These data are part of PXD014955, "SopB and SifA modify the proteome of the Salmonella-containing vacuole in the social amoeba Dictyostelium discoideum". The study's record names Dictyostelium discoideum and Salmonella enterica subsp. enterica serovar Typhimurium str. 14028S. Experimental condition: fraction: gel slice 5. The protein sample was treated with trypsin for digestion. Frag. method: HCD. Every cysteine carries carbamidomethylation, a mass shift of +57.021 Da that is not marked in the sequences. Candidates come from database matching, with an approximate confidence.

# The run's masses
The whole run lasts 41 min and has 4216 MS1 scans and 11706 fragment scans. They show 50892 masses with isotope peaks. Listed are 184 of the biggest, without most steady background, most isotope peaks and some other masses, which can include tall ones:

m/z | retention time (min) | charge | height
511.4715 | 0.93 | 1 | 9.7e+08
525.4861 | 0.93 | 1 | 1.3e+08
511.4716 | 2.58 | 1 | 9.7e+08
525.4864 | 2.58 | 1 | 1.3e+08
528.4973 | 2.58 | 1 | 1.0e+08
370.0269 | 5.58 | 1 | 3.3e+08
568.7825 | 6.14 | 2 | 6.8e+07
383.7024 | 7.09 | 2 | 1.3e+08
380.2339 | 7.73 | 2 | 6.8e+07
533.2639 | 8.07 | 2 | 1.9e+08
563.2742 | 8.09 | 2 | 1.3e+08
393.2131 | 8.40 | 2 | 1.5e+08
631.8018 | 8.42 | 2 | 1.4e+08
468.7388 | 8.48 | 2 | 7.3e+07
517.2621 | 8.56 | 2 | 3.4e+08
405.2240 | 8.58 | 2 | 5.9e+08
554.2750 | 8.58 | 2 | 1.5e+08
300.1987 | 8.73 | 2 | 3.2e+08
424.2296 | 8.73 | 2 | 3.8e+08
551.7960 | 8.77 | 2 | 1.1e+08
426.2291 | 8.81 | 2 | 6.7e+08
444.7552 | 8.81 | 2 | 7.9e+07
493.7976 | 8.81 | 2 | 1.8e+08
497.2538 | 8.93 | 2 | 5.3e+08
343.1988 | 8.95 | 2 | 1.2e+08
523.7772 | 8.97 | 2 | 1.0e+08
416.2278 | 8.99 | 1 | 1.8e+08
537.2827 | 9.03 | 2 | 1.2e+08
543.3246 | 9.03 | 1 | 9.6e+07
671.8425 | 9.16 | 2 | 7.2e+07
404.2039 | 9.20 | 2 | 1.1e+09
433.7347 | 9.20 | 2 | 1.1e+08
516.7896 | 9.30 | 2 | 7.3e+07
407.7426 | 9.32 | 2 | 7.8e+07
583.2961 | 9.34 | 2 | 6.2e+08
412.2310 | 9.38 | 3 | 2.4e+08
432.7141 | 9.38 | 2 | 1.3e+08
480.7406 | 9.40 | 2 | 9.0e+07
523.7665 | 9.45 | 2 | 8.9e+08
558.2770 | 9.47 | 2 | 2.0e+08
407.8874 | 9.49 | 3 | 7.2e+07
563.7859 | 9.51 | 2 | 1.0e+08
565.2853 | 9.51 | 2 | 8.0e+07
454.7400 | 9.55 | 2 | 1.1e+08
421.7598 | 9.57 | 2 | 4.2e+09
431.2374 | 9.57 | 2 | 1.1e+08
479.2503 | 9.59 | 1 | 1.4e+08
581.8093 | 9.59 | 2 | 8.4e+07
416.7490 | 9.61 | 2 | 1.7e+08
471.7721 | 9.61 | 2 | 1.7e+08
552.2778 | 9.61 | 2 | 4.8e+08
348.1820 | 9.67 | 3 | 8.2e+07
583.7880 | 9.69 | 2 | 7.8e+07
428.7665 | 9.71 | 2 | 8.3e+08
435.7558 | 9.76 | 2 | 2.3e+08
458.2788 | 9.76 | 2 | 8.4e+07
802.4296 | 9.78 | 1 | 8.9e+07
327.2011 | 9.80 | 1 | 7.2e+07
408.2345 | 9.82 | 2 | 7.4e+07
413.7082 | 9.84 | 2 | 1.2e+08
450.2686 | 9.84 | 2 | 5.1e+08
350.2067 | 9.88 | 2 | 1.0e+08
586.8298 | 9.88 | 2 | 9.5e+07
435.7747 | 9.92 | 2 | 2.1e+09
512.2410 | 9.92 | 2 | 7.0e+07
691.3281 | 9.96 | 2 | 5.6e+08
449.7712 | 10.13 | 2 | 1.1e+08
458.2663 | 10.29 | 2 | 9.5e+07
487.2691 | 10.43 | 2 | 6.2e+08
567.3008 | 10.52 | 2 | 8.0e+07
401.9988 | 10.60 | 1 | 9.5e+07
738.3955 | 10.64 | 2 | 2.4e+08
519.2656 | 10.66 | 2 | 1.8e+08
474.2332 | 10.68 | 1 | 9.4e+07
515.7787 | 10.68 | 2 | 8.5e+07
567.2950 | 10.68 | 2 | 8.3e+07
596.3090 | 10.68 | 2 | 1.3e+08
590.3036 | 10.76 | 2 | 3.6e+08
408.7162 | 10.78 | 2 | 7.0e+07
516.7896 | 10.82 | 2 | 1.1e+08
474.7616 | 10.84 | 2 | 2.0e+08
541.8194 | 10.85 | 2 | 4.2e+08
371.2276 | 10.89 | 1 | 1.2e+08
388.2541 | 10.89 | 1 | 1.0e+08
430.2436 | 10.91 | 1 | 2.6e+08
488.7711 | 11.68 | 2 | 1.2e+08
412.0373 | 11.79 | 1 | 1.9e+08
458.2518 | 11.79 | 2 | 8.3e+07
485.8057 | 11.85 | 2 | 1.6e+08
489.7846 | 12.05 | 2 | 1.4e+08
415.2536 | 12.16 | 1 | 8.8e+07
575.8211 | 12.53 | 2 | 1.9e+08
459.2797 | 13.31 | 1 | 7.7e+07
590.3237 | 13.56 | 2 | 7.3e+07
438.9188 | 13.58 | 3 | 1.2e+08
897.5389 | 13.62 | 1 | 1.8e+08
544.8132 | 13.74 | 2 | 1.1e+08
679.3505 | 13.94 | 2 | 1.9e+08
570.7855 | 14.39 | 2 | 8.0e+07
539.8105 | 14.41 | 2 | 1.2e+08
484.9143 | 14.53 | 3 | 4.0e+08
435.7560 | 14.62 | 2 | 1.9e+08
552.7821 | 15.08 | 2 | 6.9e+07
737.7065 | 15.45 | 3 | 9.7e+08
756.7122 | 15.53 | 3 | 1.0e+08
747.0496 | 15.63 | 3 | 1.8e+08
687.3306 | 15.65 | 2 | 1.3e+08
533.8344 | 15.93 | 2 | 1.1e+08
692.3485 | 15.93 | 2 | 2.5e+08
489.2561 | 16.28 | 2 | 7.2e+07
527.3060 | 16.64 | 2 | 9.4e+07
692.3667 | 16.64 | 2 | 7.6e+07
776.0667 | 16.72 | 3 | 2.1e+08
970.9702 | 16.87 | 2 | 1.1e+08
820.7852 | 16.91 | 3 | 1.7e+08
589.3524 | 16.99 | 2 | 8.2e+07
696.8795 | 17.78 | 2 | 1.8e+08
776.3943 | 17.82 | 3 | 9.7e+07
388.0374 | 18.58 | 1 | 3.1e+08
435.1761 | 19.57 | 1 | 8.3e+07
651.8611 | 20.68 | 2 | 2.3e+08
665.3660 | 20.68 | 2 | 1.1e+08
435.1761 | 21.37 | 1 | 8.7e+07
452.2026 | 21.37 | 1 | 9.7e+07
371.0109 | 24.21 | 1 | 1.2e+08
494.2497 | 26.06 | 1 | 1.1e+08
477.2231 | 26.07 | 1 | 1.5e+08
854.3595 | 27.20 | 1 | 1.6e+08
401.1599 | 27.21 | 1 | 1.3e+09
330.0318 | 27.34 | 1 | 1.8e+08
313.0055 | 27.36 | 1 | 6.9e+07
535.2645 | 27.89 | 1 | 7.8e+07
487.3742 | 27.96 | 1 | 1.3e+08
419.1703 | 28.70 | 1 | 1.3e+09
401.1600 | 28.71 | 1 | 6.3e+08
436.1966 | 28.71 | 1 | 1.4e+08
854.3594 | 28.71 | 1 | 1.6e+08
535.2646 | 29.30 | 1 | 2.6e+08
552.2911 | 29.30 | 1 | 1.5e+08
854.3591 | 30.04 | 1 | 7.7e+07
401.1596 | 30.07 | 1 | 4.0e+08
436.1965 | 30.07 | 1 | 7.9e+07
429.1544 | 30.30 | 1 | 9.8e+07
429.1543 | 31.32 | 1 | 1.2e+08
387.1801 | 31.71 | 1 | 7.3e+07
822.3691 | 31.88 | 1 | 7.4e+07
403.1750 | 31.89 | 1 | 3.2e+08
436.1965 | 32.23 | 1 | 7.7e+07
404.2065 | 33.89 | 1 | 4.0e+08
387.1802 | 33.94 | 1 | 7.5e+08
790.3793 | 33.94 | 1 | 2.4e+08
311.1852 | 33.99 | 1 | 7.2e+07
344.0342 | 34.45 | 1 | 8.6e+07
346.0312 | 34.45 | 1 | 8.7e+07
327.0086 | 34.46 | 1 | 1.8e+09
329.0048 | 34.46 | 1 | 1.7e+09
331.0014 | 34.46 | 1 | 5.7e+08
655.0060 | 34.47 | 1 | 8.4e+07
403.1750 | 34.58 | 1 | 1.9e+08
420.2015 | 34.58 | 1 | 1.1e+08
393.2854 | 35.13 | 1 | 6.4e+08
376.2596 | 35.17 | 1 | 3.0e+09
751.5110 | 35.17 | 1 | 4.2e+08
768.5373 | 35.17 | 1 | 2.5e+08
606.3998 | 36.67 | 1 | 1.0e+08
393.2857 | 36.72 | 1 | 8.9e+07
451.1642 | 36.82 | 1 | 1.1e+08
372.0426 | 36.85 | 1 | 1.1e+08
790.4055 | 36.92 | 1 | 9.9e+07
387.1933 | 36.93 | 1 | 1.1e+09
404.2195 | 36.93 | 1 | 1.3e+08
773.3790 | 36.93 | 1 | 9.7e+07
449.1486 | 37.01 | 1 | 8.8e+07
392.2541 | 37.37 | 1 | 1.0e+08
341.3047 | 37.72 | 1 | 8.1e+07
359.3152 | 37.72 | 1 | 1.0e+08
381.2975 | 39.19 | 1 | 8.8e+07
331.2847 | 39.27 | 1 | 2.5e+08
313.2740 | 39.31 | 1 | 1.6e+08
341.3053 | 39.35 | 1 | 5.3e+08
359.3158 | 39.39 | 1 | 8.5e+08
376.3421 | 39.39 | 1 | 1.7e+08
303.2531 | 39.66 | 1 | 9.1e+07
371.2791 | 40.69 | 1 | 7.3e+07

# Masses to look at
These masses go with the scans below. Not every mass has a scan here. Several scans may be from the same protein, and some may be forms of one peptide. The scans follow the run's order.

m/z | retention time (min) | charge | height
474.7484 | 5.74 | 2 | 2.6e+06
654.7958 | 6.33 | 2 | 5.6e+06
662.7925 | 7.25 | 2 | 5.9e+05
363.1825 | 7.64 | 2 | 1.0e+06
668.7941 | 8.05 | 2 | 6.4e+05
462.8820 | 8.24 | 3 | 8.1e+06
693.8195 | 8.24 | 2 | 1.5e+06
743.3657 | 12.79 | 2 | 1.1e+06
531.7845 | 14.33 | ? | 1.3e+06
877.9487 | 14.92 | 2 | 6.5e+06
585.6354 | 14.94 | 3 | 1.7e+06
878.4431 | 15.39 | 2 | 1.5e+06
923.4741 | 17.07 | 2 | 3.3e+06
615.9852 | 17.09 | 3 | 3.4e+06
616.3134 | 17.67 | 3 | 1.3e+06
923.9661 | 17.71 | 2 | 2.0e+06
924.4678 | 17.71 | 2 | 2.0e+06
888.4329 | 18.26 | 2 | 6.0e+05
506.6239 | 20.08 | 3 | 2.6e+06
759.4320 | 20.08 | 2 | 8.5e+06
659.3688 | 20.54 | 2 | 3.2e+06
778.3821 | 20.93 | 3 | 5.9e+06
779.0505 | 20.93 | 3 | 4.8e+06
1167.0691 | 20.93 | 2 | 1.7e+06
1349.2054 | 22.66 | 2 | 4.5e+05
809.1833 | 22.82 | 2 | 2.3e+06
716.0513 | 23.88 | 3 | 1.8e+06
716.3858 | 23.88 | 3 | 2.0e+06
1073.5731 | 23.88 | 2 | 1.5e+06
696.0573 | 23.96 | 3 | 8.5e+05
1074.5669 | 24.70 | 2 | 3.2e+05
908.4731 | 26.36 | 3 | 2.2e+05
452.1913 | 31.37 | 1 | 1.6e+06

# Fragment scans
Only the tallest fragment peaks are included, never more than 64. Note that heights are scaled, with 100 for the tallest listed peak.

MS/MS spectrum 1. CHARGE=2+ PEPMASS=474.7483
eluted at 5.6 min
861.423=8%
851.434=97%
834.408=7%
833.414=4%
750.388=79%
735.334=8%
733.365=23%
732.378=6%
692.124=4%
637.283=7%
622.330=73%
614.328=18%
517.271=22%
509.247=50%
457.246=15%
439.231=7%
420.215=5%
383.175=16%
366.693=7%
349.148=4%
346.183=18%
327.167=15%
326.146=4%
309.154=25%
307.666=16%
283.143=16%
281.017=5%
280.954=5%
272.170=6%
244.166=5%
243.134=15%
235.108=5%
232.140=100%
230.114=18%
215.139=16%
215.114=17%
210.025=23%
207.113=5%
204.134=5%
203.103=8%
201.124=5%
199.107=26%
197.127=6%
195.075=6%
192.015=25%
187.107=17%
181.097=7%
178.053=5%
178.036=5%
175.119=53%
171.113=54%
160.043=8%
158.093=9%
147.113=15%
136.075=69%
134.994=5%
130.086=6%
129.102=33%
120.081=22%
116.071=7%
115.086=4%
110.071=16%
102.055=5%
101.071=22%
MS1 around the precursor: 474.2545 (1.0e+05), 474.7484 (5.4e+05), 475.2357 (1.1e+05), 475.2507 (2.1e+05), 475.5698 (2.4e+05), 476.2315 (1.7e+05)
Top hit: PTQLYNGR, almost certain
Ion assignments:
175.119 → y1
232.140 → y2
346.183 → y3
509.247 → y4
622.330 → y5
750.388 → y6
851.434 → y7
199.107 → b2
327.167 → b3
158.093 → y1-NH3
215.114 → y2-NH3
733.365 → y6-NH3
834.408 → y7-NH3
181.097 → b2-H2O
309.154 → b3-H2O
171.113 → a2
230.114 → internal TQ
101.071 → Q immonium
136.075 → Y immonium

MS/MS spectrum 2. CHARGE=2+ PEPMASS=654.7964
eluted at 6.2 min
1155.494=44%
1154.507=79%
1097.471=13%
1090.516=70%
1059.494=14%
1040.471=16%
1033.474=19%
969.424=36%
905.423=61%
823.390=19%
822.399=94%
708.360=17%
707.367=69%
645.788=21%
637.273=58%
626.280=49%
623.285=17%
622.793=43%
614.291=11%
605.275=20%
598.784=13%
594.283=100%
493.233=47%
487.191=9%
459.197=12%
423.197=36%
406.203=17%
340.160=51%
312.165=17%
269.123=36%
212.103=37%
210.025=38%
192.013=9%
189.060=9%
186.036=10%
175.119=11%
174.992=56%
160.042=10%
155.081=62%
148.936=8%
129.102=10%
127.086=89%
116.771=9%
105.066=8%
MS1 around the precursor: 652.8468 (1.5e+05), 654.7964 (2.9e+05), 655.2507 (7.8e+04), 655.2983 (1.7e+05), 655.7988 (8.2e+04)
Top hit: GPGGAM[+15.9949]DLTSSGSR, almost certain
Ion assignments:
175.119 → y1
406.203 → y4
493.233 → y5
594.283 → y6
707.367 → y7
822.399 → y8
969.424 → y9
1040.471 → y10
1097.471 → y11
1154.507 → y12
626.280 → y13^2
155.081 → b2
212.103 → b3
269.123 → b4
340.160 → b5
487.191 → b6
1090.516 → y12-CH4SO
423.197 → b6-CH4SO
127.086 → a2
312.165 → a5
459.197 → a6
622.793 → parent-CH4SO^2
645.788 → parent-H2O^2

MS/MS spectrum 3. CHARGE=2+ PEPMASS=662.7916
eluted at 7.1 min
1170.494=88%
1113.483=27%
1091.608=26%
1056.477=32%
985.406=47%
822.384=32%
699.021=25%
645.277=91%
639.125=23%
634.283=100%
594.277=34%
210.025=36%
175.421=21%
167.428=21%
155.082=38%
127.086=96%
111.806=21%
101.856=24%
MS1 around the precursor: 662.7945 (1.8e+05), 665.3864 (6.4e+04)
Compared with scan 2, the neutral mass is about 15.99 Da heavier. The peaks in common include scan 2's b2, y6 and y8. Moved by the same mass, divided by the ion's charge: scan 2's y9 to 985.406, y10 to 1056.477, y11 to 1113.483, y12 to 1170.494, y13^2 to 634.283.
Top hit: GPGGAM[+31.9898]DLTSSGSR, highly likely
Ion assignments:
594.277 → y6
822.384 → y8
985.406 → y9
1056.477 → y10
1113.483 → y11
1170.494 → y12
634.283 → y13^2
155.082 → b2
127.086 → a2

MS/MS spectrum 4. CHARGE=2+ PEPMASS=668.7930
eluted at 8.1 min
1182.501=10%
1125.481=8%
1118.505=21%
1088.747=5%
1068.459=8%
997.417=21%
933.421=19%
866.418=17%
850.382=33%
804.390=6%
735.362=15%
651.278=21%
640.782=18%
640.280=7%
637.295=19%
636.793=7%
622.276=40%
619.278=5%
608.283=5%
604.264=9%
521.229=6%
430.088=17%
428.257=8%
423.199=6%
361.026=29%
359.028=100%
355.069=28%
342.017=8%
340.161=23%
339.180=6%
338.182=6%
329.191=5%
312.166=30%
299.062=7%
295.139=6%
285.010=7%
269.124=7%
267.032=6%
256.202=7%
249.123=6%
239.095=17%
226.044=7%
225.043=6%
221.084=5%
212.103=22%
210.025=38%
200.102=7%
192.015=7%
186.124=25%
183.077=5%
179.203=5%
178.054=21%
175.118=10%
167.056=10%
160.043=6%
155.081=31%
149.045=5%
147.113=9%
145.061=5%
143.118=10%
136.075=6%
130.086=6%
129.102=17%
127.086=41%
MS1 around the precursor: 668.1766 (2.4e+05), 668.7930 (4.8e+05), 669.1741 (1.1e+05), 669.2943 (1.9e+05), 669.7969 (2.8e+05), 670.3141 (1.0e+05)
Top hit: GPGGAM[+15.9949]DLTSSGS[+27.9949]R, less likely; alternatively GPGGAM[+15.9949]DLTS[+27.9949]SGSR, less likely; alternatively GPGGAM[+15.9949]DLTSS[+27.9949]GSR, less likely
The doubt is over which residue is modified.
Ion assignments (top candidate):
175.118 → y1
521.229 → y5
622.276 → y6
735.362 → y7
850.382 → y8
997.417 → y9
1068.459 → y10
1125.481 → y11
1182.501 → y12
640.280 → y13^2
155.081 → b2
212.103 → b3
269.124 → b4
340.161 → b5
604.264 → y6-H2O
933.421 → y9-CH4SO
1118.505 → y12-CH4SO
608.283 → y13-CH4SO^2
423.199 → b6-CH4SO
127.086 → a2
312.166 → a5
636.793 → parent-CH4SO^2

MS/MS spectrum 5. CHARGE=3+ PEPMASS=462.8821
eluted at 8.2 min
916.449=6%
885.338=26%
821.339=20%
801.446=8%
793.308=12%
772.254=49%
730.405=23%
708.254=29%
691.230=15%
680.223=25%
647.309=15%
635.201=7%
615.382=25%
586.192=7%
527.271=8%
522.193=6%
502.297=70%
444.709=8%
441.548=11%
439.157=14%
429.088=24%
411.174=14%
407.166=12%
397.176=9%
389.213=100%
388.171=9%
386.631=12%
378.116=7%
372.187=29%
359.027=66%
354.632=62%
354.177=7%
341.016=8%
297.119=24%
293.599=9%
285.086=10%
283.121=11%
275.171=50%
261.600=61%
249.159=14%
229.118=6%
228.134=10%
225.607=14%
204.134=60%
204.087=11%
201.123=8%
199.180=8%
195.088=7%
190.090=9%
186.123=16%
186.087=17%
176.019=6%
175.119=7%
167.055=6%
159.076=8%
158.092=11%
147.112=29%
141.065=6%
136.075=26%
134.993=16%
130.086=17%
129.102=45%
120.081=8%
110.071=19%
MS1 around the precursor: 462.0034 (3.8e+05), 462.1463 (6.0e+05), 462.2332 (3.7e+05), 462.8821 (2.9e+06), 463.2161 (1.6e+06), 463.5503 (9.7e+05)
Top hit: M[+15.9949]GEHDADLINAGK, almost certain
Ion assignments:
147.112 → y1
204.134 → y2
275.171 → y3
389.213 → y4
502.297 → y5
615.382 → y6
730.405 → y7
801.446 → y8
527.271 → y10^2
586.192 → b5
293.599 → b5^2
772.254 → b7
386.631 → b7^2
885.338 → b8
129.102 → y1-H2O
130.086 → y1-NH3
186.123 → y2-H2O
372.187 → y4-NH3
141.065 → b2-CH4SO
407.166 → b4-CH4SO
522.193 → b5-CH4SO
708.254 → b7-CH4SO
821.339 → b8-CH4SO
441.548 → parent-CH4SO^3
158.092 → internal NA-CO
186.087 → internal NA
201.123 → internal DL-CO
228.134 → internal IN
229.118 → internal DL
439.157 → internal GEHD
110.071 → H immonium

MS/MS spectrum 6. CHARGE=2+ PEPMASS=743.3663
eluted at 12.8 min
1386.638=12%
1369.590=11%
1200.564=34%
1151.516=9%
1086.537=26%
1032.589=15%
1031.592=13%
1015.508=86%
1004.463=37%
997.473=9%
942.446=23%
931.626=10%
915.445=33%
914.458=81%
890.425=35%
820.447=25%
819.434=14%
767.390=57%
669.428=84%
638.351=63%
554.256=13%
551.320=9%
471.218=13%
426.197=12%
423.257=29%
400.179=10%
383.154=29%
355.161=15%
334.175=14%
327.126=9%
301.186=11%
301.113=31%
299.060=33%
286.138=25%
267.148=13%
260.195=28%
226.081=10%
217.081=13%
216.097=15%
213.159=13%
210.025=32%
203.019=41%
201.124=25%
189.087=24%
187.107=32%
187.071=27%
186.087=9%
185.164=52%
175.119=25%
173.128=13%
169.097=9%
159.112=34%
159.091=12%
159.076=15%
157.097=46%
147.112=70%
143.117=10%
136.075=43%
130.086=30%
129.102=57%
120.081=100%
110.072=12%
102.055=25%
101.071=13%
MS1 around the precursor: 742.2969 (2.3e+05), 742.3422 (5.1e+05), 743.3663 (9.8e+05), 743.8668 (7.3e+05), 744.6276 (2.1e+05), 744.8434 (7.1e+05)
Top hit: VGENATFESQYLK, almost certain
Ion assignments:
147.112 → y1
260.195 → y2
423.257 → y3
551.320 → y4
638.351 → y5
767.390 → y6
914.458 → y7
1015.508 → y8
1086.537 → y9
1386.638 → y12
157.097 → b2
286.138 → b3
400.179 → b4
471.218 → b5
130.086 → y1-NH3
383.154 → b4-NH3
554.256 → b6-H2O
129.102 → a2
159.076 → internal GE-CO
186.087 → internal NA
187.071 → internal GE
189.087 → internal ES-CO
216.097 → internal SQ
217.081 → internal ES
301.113 → internal GEN
101.071 → Q immonium
102.055 → E immonium
120.081 → F immonium
136.075 → Y immonium

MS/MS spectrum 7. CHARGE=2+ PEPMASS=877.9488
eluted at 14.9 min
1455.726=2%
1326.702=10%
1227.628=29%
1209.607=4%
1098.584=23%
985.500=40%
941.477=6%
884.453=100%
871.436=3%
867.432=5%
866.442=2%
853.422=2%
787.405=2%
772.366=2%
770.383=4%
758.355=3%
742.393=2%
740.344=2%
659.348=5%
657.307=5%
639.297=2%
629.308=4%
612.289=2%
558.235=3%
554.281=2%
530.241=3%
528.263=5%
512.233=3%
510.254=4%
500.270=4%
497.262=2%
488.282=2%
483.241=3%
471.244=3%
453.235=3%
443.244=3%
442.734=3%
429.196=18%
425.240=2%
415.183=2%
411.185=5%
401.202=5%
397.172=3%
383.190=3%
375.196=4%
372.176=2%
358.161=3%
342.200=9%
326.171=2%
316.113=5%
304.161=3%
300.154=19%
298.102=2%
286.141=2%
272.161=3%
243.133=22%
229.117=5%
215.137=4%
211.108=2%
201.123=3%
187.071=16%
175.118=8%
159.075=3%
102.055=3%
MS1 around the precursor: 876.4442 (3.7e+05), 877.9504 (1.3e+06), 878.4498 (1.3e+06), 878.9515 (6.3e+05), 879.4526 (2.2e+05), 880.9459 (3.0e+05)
Top hit: GELEVELTPQGNLAER, almost certain
Ion assignments:
175.118 → y1
304.161 → y2
375.196 → y3
488.282 → y4
659.348 → y6
787.405 → y7
884.453 → y8
442.734 → y8^2
985.500 → y9
1098.584 → y10
1227.628 → y11
1326.702 → y12
1455.726 → y13
187.071 → b2
300.154 → b3
429.196 → b4
528.263 → b5
657.307 → b6
770.383 → b7
871.436 → b8
866.442 → y8-H2O
867.432 → y8-NH3
1209.607 → y11-H2O
411.185 → b4-H2O
510.254 → b5-H2O
639.297 → b6-H2O
853.422 → b8-H2O
159.075 → a2
272.161 → a3
401.202 → a4
500.270 → a5
629.308 → a6
742.393 → a7
201.123 → internal EV-CO
211.108 → internal EV-H2O
215.137 → internal LT
229.117 → internal EV
243.133 → internal EL
342.200 → internal LEV
358.161 → internal EVE
372.176 → internal ELE
471.244 → internal ELEV
102.055 → E immonium

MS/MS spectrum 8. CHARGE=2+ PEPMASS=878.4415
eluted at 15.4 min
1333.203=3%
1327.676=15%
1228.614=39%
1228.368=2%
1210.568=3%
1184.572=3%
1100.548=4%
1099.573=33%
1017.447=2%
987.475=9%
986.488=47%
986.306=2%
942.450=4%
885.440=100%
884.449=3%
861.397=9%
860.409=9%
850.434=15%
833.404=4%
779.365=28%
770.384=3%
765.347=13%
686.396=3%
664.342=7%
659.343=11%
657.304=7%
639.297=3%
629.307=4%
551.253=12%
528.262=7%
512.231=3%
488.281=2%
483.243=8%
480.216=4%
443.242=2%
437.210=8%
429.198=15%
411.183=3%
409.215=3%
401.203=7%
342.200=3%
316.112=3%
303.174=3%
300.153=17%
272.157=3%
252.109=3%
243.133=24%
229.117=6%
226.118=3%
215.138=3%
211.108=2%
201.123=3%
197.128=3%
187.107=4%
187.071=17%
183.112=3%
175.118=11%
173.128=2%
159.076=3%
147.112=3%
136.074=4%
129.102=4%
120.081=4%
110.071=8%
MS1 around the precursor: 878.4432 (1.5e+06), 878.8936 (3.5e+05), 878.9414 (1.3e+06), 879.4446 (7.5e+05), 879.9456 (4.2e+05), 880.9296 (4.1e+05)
Relative to scan 7, this peptide measures about 0.99 Da heavier. Shared peaks include scan 7's b3, b4, b5, b6, b7, y1, y4 and y6. Moved by the same mass: scan 7's y8 to 885.440, y9 to 986.488, y10 to 1099.573, y11 to 1228.614, y12 to 1327.676.
Top hit: GELEVELTPQ[+0.9840]GNLAER, highly likely
Ion assignments:
175.118 → y1
488.281 → y4
659.343 → y6
885.440 → y8
986.488 → y9
1099.573 → y10
1228.614 → y11
1327.676 → y12
664.342 → y12^2
187.071 → b2
300.153 → b3
429.198 → b4
528.262 → b5
657.304 → b6
770.384 → b7
411.183 → b4-H2O
639.297 → b6-H2O
159.076 → a2
272.157 → a3
401.203 → a4
197.128 → internal LT-H2O
201.123 → internal EV-CO
211.108 → internal EV-H2O
215.138 → internal LT
229.117 → internal EV
243.133 → internal EL
342.200 → internal LEV

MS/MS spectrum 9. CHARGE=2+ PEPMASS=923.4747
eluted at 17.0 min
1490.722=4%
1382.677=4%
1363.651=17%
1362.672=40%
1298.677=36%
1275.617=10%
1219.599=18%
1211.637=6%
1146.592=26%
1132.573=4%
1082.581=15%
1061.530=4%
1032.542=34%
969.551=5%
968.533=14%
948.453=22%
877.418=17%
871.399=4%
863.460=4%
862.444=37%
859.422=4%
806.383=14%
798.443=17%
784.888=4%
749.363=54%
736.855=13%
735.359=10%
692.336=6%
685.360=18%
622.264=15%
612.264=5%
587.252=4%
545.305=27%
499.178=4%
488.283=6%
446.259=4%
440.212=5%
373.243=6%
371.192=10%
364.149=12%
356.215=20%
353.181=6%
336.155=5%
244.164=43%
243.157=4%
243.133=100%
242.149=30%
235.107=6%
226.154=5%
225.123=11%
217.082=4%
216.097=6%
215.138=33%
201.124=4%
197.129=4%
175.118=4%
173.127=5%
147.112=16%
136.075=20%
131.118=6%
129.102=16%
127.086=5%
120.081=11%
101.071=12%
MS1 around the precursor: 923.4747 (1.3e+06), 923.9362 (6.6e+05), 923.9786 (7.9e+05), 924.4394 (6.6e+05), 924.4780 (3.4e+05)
Top hit: IELQSENGLLGM[+15.9949]GPFPK, almost certain
Ion assignments:
147.112 → y1
244.164 → y2
488.283 → y4
545.305 → y5
692.336 → y6
749.363 → y7
862.444 → y8
1032.542 → y10
1146.592 → y11
1275.617 → y12
1362.672 → y13
1490.722 → y14
243.133 → b2
356.215 → b3
871.399 → b8
129.102 → y1-H2O
226.154 → y2-H2O
685.360 → y7-CH4SO
798.443 → y8-CH4SO
1211.637 → y12-CH4SO
736.855 → y14-H2O^2
225.123 → b2-H2O
215.138 → a2
216.097 → internal QS
217.082 → internal SE
242.149 → internal LQ
353.181 → internal ELQ-H2O
371.192 → internal ELQ
101.071 → Q immonium
120.081 → F immonium

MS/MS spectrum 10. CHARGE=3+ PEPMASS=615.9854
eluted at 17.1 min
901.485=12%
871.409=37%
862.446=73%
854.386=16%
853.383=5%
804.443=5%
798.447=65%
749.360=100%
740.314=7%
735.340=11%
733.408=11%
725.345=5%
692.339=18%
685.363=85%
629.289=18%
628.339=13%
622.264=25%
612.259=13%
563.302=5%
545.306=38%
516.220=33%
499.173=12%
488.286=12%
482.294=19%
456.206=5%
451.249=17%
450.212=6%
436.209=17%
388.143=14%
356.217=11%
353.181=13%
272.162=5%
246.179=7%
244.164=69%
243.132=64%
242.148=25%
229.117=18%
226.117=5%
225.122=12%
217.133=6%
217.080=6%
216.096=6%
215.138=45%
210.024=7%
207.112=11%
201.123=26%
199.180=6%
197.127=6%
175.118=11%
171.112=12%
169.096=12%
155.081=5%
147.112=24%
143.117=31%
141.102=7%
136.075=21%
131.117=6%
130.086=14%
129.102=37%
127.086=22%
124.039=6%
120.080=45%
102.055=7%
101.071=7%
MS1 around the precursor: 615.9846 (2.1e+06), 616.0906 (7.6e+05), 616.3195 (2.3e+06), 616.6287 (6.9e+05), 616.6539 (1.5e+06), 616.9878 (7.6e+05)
Same neutral mass as scan 9, at another charge and at about the same time. The peaks in common include that scan's b8, y1, y2, y4, y5, y6, y7 and y8.
Top hit: IELQSENGLLGM[+15.9949]GPFPK, almost certain
Ion assignments:
147.112 → y1
244.164 → y2
488.286 → y4
545.306 → y5
692.339 → y6
749.360 → y7
862.446 → y8
243.132 → b2
356.217 → b3
871.409 → b8
129.102 → y1-H2O
130.086 → y1-NH3
628.339 → y6-CH4SO
685.363 → y7-CH4SO
798.447 → y8-CH4SO
225.122 → b2-H2O
854.386 → b8-NH3
215.138 → a2
127.086 → internal GP-CO
143.117 → internal GL-CO
155.081 → internal GP
171.112 → internal GL
216.096 → internal QS
217.080 → internal SE
242.148 → internal LQ
388.143 → internal SENG
101.071 → Q immonium
102.055 → E immonium
120.080 → F immonium

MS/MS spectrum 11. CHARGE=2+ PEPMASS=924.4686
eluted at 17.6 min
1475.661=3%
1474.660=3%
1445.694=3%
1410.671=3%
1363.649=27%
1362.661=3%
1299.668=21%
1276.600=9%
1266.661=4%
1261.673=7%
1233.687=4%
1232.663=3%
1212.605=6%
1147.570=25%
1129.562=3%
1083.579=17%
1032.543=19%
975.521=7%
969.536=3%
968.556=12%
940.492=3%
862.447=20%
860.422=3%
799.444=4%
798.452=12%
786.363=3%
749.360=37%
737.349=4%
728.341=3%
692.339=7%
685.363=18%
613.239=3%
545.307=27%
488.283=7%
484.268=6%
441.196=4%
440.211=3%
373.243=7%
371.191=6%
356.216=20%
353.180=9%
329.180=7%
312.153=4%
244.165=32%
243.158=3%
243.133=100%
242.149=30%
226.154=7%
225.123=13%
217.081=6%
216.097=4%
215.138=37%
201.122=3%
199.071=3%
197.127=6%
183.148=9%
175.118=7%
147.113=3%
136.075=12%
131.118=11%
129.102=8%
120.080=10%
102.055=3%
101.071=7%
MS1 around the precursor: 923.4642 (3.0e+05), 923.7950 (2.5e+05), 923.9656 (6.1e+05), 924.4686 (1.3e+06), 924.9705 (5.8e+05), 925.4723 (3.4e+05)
Top hit: IELQSEN[+0.9840]GLLGM[+15.9949]GPFPK with an M+1 precursor, highly likely
Ion assignments:
147.113 → y1
244.165 → y2
488.283 → y4
545.307 → y5
692.339 → y6
749.360 → y7
862.447 → y8
975.521 → y9
1032.543 → y10
1147.570 → y11
1276.600 → y12
1363.649 → y13
243.133 → b2
356.216 → b3
484.268 → b4
129.102 → y1-H2O
226.154 → y2-H2O
685.363 → y7-CH4SO
968.556 → y10-CH4SO
1083.579 → y11-CH4SO
1474.660 → y14-NH3
737.349 → y14-H2O^2
225.123 → b2-H2O
215.138 → a2
199.071 → internal SE-H2O
216.097 → internal QS
217.081 → internal SE
242.149 → internal LQ
329.180 → internal LQS
353.180 → internal ELQ-H2O
371.191 → internal ELQ
101.071 → Q immonium
102.055 → E immonium
120.080 → F immonium
1475.661 → y14-NH3 M+1

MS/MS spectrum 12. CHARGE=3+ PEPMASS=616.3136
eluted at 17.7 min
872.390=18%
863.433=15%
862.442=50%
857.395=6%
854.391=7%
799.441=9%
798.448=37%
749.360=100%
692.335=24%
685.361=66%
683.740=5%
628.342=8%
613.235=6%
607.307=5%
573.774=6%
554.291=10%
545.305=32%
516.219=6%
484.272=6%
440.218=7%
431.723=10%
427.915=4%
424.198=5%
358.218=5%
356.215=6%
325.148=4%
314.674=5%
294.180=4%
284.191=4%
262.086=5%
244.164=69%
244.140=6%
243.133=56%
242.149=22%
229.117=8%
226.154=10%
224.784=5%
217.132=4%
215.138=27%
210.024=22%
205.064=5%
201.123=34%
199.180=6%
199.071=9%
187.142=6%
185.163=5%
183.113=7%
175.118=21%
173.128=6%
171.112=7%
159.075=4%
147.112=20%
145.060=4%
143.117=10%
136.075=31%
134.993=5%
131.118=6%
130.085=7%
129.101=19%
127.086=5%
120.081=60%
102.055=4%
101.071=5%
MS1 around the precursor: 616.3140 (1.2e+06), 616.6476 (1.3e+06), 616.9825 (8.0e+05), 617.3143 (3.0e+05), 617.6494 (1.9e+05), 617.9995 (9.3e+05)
Compared with scan 9, this peptide measures about 0.98 Da heavier. Shared peaks include that scan's b2, b3, y1, y2, y5, y6, y7 and y8. Moved by the same mass: that scan's b8 to 872.390.
Top hit: IELQSEN[+0.9840]GLLGM[+15.9949]GPFPK, highly likely
Ion assignments:
147.112 → y1
244.164 → y2
545.305 → y5
692.335 → y6
749.360 → y7
862.442 → y8
431.723 → y8^2
243.133 → b2
356.215 → b3
484.272 → b4
872.390 → b8
129.101 → y1-H2O
130.085 → y1-NH3
226.154 → y2-H2O
628.342 → y6-CH4SO
685.361 → y7-CH4SO
798.448 → y8-CH4SO
854.391 → b8-H2O
215.138 → a2
143.117 → internal GL-CO
171.112 → internal GL
205.064 → internal GM[+15.9949]
242.149 → internal LQ
262.086 → internal GM[+15.9949]G
101.071 → Q immonium
102.055 → E immonium
120.081 → F immonium

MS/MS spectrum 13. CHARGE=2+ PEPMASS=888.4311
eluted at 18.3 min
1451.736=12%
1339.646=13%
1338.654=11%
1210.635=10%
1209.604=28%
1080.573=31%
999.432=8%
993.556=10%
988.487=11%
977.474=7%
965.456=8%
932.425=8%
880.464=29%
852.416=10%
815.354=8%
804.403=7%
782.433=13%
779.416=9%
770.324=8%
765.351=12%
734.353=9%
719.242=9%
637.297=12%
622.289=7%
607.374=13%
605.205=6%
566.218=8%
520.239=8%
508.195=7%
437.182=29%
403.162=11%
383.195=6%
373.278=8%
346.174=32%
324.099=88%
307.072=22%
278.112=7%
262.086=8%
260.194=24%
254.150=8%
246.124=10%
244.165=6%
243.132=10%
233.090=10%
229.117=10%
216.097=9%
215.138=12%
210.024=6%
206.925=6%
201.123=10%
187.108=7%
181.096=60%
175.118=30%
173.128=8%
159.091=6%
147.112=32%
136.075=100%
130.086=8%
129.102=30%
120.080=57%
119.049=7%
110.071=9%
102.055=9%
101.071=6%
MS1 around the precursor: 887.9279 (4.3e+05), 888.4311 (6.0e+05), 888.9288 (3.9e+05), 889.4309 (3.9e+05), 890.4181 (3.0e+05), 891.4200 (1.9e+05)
Top hit: YCLEESITGDYALIK with an M+1 precursor, almost certain
Ion assignments:
147.112 → y1
260.194 → y2
373.278 → y3
607.374 → y5
779.416 → y7
880.464 → y8
993.556 → y9
1080.573 → y10
1209.604 → y11
1338.654 → y12
1451.736 → y13
324.099 → b2
437.182 → b3
566.218 → b4
129.102 → y1-H2O
130.086 → y1-NH3
403.162 → internal CLE
102.055 → E immonium
136.075 → Y immonium
1339.646 → y12 M+1

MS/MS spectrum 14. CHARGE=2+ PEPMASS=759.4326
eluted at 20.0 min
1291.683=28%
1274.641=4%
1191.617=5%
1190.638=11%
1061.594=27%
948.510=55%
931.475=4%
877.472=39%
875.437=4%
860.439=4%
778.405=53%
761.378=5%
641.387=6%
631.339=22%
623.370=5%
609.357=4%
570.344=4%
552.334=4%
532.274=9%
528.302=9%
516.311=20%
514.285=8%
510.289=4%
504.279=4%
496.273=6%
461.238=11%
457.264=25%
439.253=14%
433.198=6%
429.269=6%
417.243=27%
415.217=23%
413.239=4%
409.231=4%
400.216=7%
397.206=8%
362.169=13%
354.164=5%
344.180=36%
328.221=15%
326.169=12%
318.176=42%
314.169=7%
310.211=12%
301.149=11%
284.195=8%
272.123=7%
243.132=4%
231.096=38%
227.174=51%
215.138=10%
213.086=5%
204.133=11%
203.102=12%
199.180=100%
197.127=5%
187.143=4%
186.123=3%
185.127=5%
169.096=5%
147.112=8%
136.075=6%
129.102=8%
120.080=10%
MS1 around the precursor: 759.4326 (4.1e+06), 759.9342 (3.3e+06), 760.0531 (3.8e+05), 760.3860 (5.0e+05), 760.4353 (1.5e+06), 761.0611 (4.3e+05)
Top hit: IITELAVFDVVNGK, almost certain
Ion assignments:
147.112 → y1
204.133 → y2
318.176 → y3
417.243 → y4
516.311 → y5
631.339 → y6
778.405 → y7
877.472 → y8
948.510 → y9
1061.594 → y10
1190.638 → y11
1291.683 → y12
227.174 → b2
328.221 → b3
457.264 → b4
570.344 → b5
641.387 → b6
129.102 → y1-H2O
186.123 → y2-H2O
301.149 → y3-NH3
400.216 → y4-NH3
761.378 → y7-NH3
860.439 → y8-NH3
931.475 → y9-NH3
310.211 → b3-H2O
439.253 → b4-H2O
552.334 → b5-H2O
623.370 → b6-H2O
199.180 → a2
429.269 → a4
185.127 → internal LA
187.143 → internal IT-CO
197.127 → internal IT-H2O
203.102 → internal TE-CO
213.086 → internal TE-H2O
215.138 → internal IT
231.096 → internal TE
243.132 → internal EL
284.195 → internal LAV
314.169 → internal ELA
326.169 → internal ITE-H2O
344.180 → internal ITE
362.169 → internal VFD
413.239 → internal ELAV
415.217 → internal TELA
461.238 → internal VFDV
120.080 → F immonium

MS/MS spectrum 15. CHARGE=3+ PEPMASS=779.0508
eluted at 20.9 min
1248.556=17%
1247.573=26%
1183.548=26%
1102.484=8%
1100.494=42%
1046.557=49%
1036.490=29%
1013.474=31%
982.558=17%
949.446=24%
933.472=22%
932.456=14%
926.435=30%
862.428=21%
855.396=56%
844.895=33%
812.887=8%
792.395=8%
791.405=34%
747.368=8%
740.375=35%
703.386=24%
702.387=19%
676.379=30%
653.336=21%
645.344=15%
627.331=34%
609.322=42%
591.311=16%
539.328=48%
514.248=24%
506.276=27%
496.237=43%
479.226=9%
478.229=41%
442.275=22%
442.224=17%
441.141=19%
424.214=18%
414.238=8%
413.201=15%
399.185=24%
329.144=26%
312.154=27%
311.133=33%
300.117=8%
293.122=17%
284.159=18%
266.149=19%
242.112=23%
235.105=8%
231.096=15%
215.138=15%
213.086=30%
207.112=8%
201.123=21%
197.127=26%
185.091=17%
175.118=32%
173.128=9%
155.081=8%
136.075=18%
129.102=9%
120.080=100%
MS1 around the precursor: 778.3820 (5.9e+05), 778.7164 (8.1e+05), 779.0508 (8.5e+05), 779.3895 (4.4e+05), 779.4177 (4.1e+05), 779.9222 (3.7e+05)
Top hit: ETVTTIPGSSIFSSADSFAM[+15.9949]IR with an M+2 precursor, almost certain
Ion assignments:
175.118 → y1
506.276 → y4
653.336 → y5
740.375 → y6
855.396 → y7
926.435 → y8
1013.474 → y9
1100.494 → y10
1247.573 → y11
844.895 → y16^2
231.096 → b2
645.344 → b6
442.275 → y4-CH4SO
676.379 → y6-CH4SO
791.405 → y7-CH4SO
213.086 → b2-H2O
312.154 → b3-H2O
413.201 → b4-H2O
514.248 → b5-H2O
627.331 → b6-H2O
242.112 → internal PGS
329.144 → internal PGSS
442.224 → internal PGSSI
479.226 → internal FAM[+15.9949]I
120.080 → F immonium

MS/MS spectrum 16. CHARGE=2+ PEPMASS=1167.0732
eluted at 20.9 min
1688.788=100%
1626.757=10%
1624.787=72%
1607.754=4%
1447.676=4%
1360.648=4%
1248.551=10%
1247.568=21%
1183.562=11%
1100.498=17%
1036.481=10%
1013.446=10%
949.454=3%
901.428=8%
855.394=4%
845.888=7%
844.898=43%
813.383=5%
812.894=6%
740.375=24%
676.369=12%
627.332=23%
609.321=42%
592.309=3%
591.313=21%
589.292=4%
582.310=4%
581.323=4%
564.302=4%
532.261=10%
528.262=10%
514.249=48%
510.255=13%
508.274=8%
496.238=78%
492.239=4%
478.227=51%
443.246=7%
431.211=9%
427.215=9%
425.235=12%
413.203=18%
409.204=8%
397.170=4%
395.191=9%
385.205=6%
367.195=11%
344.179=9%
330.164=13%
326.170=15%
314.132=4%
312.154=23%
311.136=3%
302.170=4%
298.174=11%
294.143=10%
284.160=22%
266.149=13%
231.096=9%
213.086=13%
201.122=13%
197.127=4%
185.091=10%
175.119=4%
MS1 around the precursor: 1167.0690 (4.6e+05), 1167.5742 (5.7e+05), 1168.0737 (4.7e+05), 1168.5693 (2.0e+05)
Top hit: ETVTTIPGSSIFSSADSFAM[+15.9949]IR, almost certain
Ion assignments:
175.119 → y1
740.375 → y6
855.394 → y7
1100.498 → y10
1247.568 → y11
1360.648 → y12
1447.676 → y13
1688.788 → y16
844.898 → y16^2
901.428 → y17^2
231.096 → b2
330.164 → b3
431.211 → b4
532.261 → b5
676.369 → y6-CH4SO
1183.562 → y11-CH4SO
1624.787 → y16-CH4SO
812.894 → y16-CH4SO^2
213.086 → b2-H2O
312.154 → b3-H2O
413.203 → b4-H2O
514.249 → b5-H2O
627.332 → b6-H2O
302.170 → a3
201.122 → internal TV
589.292 → internal PGSSIF

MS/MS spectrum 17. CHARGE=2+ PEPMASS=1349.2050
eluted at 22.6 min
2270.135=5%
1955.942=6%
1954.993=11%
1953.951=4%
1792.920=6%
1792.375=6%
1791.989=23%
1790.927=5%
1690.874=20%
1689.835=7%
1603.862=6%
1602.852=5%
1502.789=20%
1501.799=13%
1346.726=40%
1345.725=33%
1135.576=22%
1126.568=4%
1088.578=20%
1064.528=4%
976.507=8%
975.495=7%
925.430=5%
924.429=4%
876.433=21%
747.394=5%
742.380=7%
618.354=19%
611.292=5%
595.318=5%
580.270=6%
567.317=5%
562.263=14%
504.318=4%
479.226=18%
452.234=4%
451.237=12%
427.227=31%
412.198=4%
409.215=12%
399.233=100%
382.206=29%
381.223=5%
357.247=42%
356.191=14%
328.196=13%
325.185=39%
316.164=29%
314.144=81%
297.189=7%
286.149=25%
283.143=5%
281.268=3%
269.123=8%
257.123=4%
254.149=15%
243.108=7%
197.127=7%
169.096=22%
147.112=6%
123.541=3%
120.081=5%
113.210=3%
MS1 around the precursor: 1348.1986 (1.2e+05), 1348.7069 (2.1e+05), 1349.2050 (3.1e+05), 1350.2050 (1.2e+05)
Top hit: AGGAGIPAFYTSTGVGTVLVEEGGFPIK with an M+2 precursor, almost certain
Ion assignments:
147.112 → y1
357.247 → y3
504.318 → y4
618.354 → y6
747.394 → y7
876.433 → y8
975.495 → y9
1088.578 → y10
1345.725 → y13
1501.799 → y15
1602.852 → y16
1790.927 → y18
257.123 → b4
314.144 → b5
427.227 → b6
595.318 → b8
742.380 → b9
1126.568 → y22-NH3^2
409.215 → b6-H2O
286.149 → a5
399.233 → a6
567.317 → a8
243.108 → internal GGAG
316.164 → internal PAF
479.226 → internal PAFY
580.270 → internal PAFYT
120.081 → F immonium
1346.726 → y13 M+1
1603.862 → y16 M+1

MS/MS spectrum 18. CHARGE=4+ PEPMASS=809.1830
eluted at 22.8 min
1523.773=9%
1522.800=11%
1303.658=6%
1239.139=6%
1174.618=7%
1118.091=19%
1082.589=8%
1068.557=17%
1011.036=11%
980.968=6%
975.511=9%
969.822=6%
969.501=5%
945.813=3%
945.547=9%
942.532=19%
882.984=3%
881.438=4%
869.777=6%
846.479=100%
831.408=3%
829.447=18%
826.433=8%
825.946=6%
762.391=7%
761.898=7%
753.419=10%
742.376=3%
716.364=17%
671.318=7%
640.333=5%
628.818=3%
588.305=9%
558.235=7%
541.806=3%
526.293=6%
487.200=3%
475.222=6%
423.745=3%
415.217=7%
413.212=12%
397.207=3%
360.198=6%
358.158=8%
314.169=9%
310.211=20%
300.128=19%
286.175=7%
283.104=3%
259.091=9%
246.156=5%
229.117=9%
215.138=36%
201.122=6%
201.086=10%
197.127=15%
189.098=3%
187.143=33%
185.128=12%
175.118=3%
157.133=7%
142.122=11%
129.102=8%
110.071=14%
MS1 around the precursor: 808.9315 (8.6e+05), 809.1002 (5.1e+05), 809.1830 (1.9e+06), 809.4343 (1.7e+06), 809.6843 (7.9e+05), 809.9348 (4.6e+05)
Top hit: ITIAEVEEIVDAGEIKPDEVHVPGIYIQR with an M+1 precursor, almost certain
Ion assignments:
175.118 → y1
846.479 → y7
423.745 → y7^2
945.547 → y8
1082.589 → y9
541.806 → y9^2
1522.800 → y13
761.898 → y13^2
825.946 → y14^2
975.511 → y17^2
1011.036 → y18^2
1068.557 → y19^2
1118.091 → y20^2
1174.618 → y21^2
1239.139 → y22^2
826.433 → y22^3
1303.658 → y23^2
215.138 → b2
829.447 → y7-NH3
197.127 → b2-H2O
310.211 → b3-H2O
187.143 → a2
157.133 → internal IA-CO
185.128 → internal IA
201.086 → internal AE
201.122 → internal EV-CO
229.117 → internal EV
259.091 → internal EE
286.175 → internal TIA
314.169 → internal IAE
358.158 → internal EVE
415.217 → internal TIAE
487.200 → internal EVEE
110.071 → H immonium

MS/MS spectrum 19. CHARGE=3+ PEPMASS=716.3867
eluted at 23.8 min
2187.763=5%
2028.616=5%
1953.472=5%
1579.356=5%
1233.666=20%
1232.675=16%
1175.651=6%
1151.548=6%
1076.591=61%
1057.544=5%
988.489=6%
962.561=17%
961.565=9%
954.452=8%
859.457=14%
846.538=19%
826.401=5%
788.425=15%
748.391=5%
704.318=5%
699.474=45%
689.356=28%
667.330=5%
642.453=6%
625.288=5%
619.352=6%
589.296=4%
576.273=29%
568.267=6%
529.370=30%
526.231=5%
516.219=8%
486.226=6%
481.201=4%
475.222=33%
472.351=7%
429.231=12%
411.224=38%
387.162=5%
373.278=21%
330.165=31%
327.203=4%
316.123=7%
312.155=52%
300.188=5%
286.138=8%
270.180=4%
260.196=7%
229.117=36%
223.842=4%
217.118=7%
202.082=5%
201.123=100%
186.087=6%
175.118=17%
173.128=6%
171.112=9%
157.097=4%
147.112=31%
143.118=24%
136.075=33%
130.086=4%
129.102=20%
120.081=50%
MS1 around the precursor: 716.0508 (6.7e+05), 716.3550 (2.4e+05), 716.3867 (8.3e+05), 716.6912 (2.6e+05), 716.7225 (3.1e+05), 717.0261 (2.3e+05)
Top hit: DLTVVSNNAGVDDFGLGVLLK with an M+1 precursor, almost certain
Ion assignments:
147.112 → y1
260.196 → y2
373.278 → y3
472.351 → y4
529.370 → y5
642.453 → y6
699.474 → y7
846.538 → y8
961.565 → y9
1076.591 → y10
1175.651 → y11
1232.675 → y12
859.457 → y17^2
229.117 → b2
330.165 → b3
429.231 → b4
129.102 → y1-H2O
130.086 → y1-NH3
312.155 → b3-H2O
411.224 → b4-H2O
826.401 → b8-NH3
954.452 → b10-NH3
201.123 → a2
143.118 → internal GL-CO
157.097 → internal GV
171.112 → internal GL
186.087 → internal NA
202.082 → internal SN
270.180 → internal LGV
300.188 → internal TVV
316.123 → internal SNN
327.203 → internal GLGV
387.162 → internal SNNA
120.081 → F immonium
962.561 → y9 M+1

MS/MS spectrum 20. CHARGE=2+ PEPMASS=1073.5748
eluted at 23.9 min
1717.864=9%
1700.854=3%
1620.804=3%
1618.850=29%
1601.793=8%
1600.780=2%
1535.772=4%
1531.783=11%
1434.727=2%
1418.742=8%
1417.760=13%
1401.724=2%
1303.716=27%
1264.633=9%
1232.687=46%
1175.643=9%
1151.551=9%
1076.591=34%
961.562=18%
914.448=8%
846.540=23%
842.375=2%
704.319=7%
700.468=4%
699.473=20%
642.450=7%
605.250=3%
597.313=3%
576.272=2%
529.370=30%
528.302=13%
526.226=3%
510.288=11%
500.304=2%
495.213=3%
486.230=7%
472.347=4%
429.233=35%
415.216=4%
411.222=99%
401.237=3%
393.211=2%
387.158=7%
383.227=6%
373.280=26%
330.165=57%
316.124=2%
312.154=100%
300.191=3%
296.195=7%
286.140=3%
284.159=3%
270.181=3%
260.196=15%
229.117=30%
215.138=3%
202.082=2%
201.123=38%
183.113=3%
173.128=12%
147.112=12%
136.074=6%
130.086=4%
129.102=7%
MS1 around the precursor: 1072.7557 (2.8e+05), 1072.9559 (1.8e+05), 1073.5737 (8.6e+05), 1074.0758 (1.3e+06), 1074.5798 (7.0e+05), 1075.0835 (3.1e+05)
Top hit: DLTVVSNNAGVDDFGLGVLLK, almost certain
Ion assignments:
147.112 → y1
260.196 → y2
373.280 → y3
472.347 → y4
529.370 → y5
642.450 → y6
699.473 → y7
846.540 → y8
961.562 → y9
1076.591 → y10
1232.687 → y12
1303.716 → y13
1417.760 → y14
1531.783 → y15
1618.850 → y16
229.117 → b2
330.165 → b3
429.233 → b4
528.302 → b5
914.448 → b9
129.102 → y1-H2O
130.086 → y1-NH3
1601.793 → y16-NH3
1700.854 → y17-NH3
312.154 → b3-H2O
411.222 → b4-H2O
510.288 → b5-H2O
597.313 → b6-H2O
201.123 → a2
401.237 → a4
500.304 → a5
202.082 → internal SN
215.138 → internal LT
270.181 → internal LGV
300.191 → internal TVV
316.124 → internal SNN
387.158 → internal SNNA

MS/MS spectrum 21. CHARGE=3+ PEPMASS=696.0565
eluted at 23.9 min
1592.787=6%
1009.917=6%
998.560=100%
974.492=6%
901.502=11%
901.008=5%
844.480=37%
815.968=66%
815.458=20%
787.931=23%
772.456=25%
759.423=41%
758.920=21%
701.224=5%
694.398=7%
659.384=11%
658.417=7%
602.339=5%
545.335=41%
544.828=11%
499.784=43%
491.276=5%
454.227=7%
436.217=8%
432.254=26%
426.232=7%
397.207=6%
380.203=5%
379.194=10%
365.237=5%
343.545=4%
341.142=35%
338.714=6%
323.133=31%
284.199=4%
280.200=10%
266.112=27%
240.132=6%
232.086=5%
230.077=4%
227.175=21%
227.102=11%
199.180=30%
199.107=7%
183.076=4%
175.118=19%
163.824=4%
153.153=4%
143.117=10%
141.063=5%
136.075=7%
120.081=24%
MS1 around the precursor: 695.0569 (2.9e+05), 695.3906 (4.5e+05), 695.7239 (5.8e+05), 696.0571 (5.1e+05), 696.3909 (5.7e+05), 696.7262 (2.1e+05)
Top hit: LLVGGFGLCGIPENLISAVR with an M+1 precursor, highly likely
Ion assignments:
175.118 → y1
432.254 → y4
545.335 → y5
658.417 → y6
772.456 → y7
901.502 → y8
998.560 → y9
499.784 → y9^2
227.175 → b2
974.492 → b10
491.276 → y9-NH3^2
199.180 → a2
199.107 → internal PE-CO
227.102 → internal PE
323.133 → internal PEN-H2O
341.142 → internal PEN
397.207 → internal GIPE
454.227 → internal IPEN
120.081 → F immonium

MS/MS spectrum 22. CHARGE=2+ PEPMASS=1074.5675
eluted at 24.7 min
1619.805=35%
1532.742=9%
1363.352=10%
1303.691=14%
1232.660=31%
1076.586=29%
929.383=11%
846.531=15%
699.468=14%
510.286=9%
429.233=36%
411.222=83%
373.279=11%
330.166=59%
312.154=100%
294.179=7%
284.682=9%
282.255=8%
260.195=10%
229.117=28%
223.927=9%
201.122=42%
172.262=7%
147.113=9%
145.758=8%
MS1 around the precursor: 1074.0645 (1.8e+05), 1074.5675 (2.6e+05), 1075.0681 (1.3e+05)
Top hit: DLTVVSN[+0.9840]NAGVDDFGLGVLLK with an M+1 precursor, about even; alternatively DLTVVSNN[+0.9840]AGVDDFGLGVLLK with an M+1 precursor, about even
Ion assignments (top candidate):
147.113 → y1
260.195 → y2
373.279 → y3
699.468 → y7
846.531 → y8
1076.586 → y10
1232.660 → y12
1303.691 → y13
1619.805 → y16
229.117 → b2
330.166 → b3
429.233 → b4
312.154 → b3-H2O
411.222 → b4-H2O
510.286 → b5-H2O
201.122 → a2

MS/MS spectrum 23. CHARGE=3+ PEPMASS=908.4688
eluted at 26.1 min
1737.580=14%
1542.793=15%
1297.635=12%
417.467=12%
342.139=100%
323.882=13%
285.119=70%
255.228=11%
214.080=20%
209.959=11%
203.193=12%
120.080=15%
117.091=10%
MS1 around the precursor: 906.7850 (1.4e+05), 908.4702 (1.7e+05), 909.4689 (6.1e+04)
Top hit: [+27.9949]-AGGAGIPAFYTSTGVGTVLVEEGGFPIK, about even
Ion assignments:
214.080 → b3
285.119 → b4
342.139 → b5
120.080 → F immonium

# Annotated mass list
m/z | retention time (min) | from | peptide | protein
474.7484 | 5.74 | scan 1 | PTQLYNGR | oxct1
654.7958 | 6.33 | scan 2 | GPGGAM[+15.9949]DLTSSGSR | oxct1
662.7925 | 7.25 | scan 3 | GPGGAM[+31.9898]DLTSSGSR | oxct1
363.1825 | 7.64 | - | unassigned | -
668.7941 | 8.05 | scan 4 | GPGGAM[+15.9949]DLTSSGS[+27.9949]R (site uncertain) | oxct1
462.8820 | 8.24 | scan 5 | M[+15.9949]GEHDADLINAGK | oxct1
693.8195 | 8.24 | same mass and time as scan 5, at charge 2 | M[+15.9949]GEHDADLINAGK | oxct1
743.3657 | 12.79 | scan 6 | VGENATFESQYLK | oxct1
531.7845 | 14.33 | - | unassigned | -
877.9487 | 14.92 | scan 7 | GELEVELTPQGNLAER | oxct1
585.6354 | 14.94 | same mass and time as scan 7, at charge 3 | GELEVELTPQGNLAER | oxct1
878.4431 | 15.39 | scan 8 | GELEVELTPQ[+0.9840]GNLAER | oxct1
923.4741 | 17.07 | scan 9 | IELQSENGLLGM[+15.9949]GPFPK | oxct1
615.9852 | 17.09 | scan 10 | IELQSENGLLGM[+15.9949]GPFPK | oxct1
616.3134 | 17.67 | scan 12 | IELQSEN[+0.9840]GLLGM[+15.9949]GPFPK | oxct1
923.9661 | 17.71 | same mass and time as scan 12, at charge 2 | IELQSEN[+0.9840]GLLGM[+15.9949]GPFPK | oxct1
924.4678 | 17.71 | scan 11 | IELQSEN[+0.9840]GLLGM[+15.9949]GPFPK with an M+1 precursor | oxct1
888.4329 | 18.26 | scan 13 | YCLEESITGDYALIK with an M+1 precursor | oxct1
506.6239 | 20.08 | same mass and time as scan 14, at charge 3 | IITELAVFDVVNGK | oxct1
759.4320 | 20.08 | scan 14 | IITELAVFDVVNGK | oxct1
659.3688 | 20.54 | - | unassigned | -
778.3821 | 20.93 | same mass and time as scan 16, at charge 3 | ETVTTIPGSSIFSSADSFAM[+15.9949]IR | oxct1
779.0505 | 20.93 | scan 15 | ETVTTIPGSSIFSSADSFAM[+15.9949]IR with an M+2 precursor | oxct1
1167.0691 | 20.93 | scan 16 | ETVTTIPGSSIFSSADSFAM[+15.9949]IR | oxct1
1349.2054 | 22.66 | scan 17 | AGGAGIPAFYTSTGVGTVLVEEGGFPIK with an M+2 precursor | oxct1
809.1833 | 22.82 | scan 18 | ITIAEVEEIVDAGEIKPDEVHVPGIYIQR with an M+1 precursor | oxct1
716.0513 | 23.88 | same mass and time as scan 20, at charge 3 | DLTVVSNNAGVDDFGLGVLLK | oxct1
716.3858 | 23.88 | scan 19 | DLTVVSNNAGVDDFGLGVLLK with an M+1 precursor | oxct1
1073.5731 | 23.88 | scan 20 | DLTVVSNNAGVDDFGLGVLLK | oxct1
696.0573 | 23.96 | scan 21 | LLVGGFGLCGIPENLISAVR with an M+1 precursor | oxct1
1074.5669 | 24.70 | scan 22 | DLTVVSN[+0.9840]NAGVDDFGLGVLLK with an M+1 precursor (uncertain) | oxct1
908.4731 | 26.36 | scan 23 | [+27.9949]-AGGAGIPAFYTSTGVGTVLVEEGGFPIK (only a guess) | oxct1, if the peptide is right
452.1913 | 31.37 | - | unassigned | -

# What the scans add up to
- Scans 1, 2, 3, 4, 5, 6, 7, 8, 9, 10, 11, 12, 13, 14, 15, 16, 17, 18, 19, 20, 21 and 22: 13 peptides of Probable succinyl-CoA:3-ketoacid coenzyme A transferase, mitochondrial (oxct1, Q54JD9). These scans cover residues 45-64, 70-90, 102-130, 133-160, 177-184, 186-200, 229-257, 330-381, 413-426 and 459-472 of its 509 residues. Scan 23 may belong here too.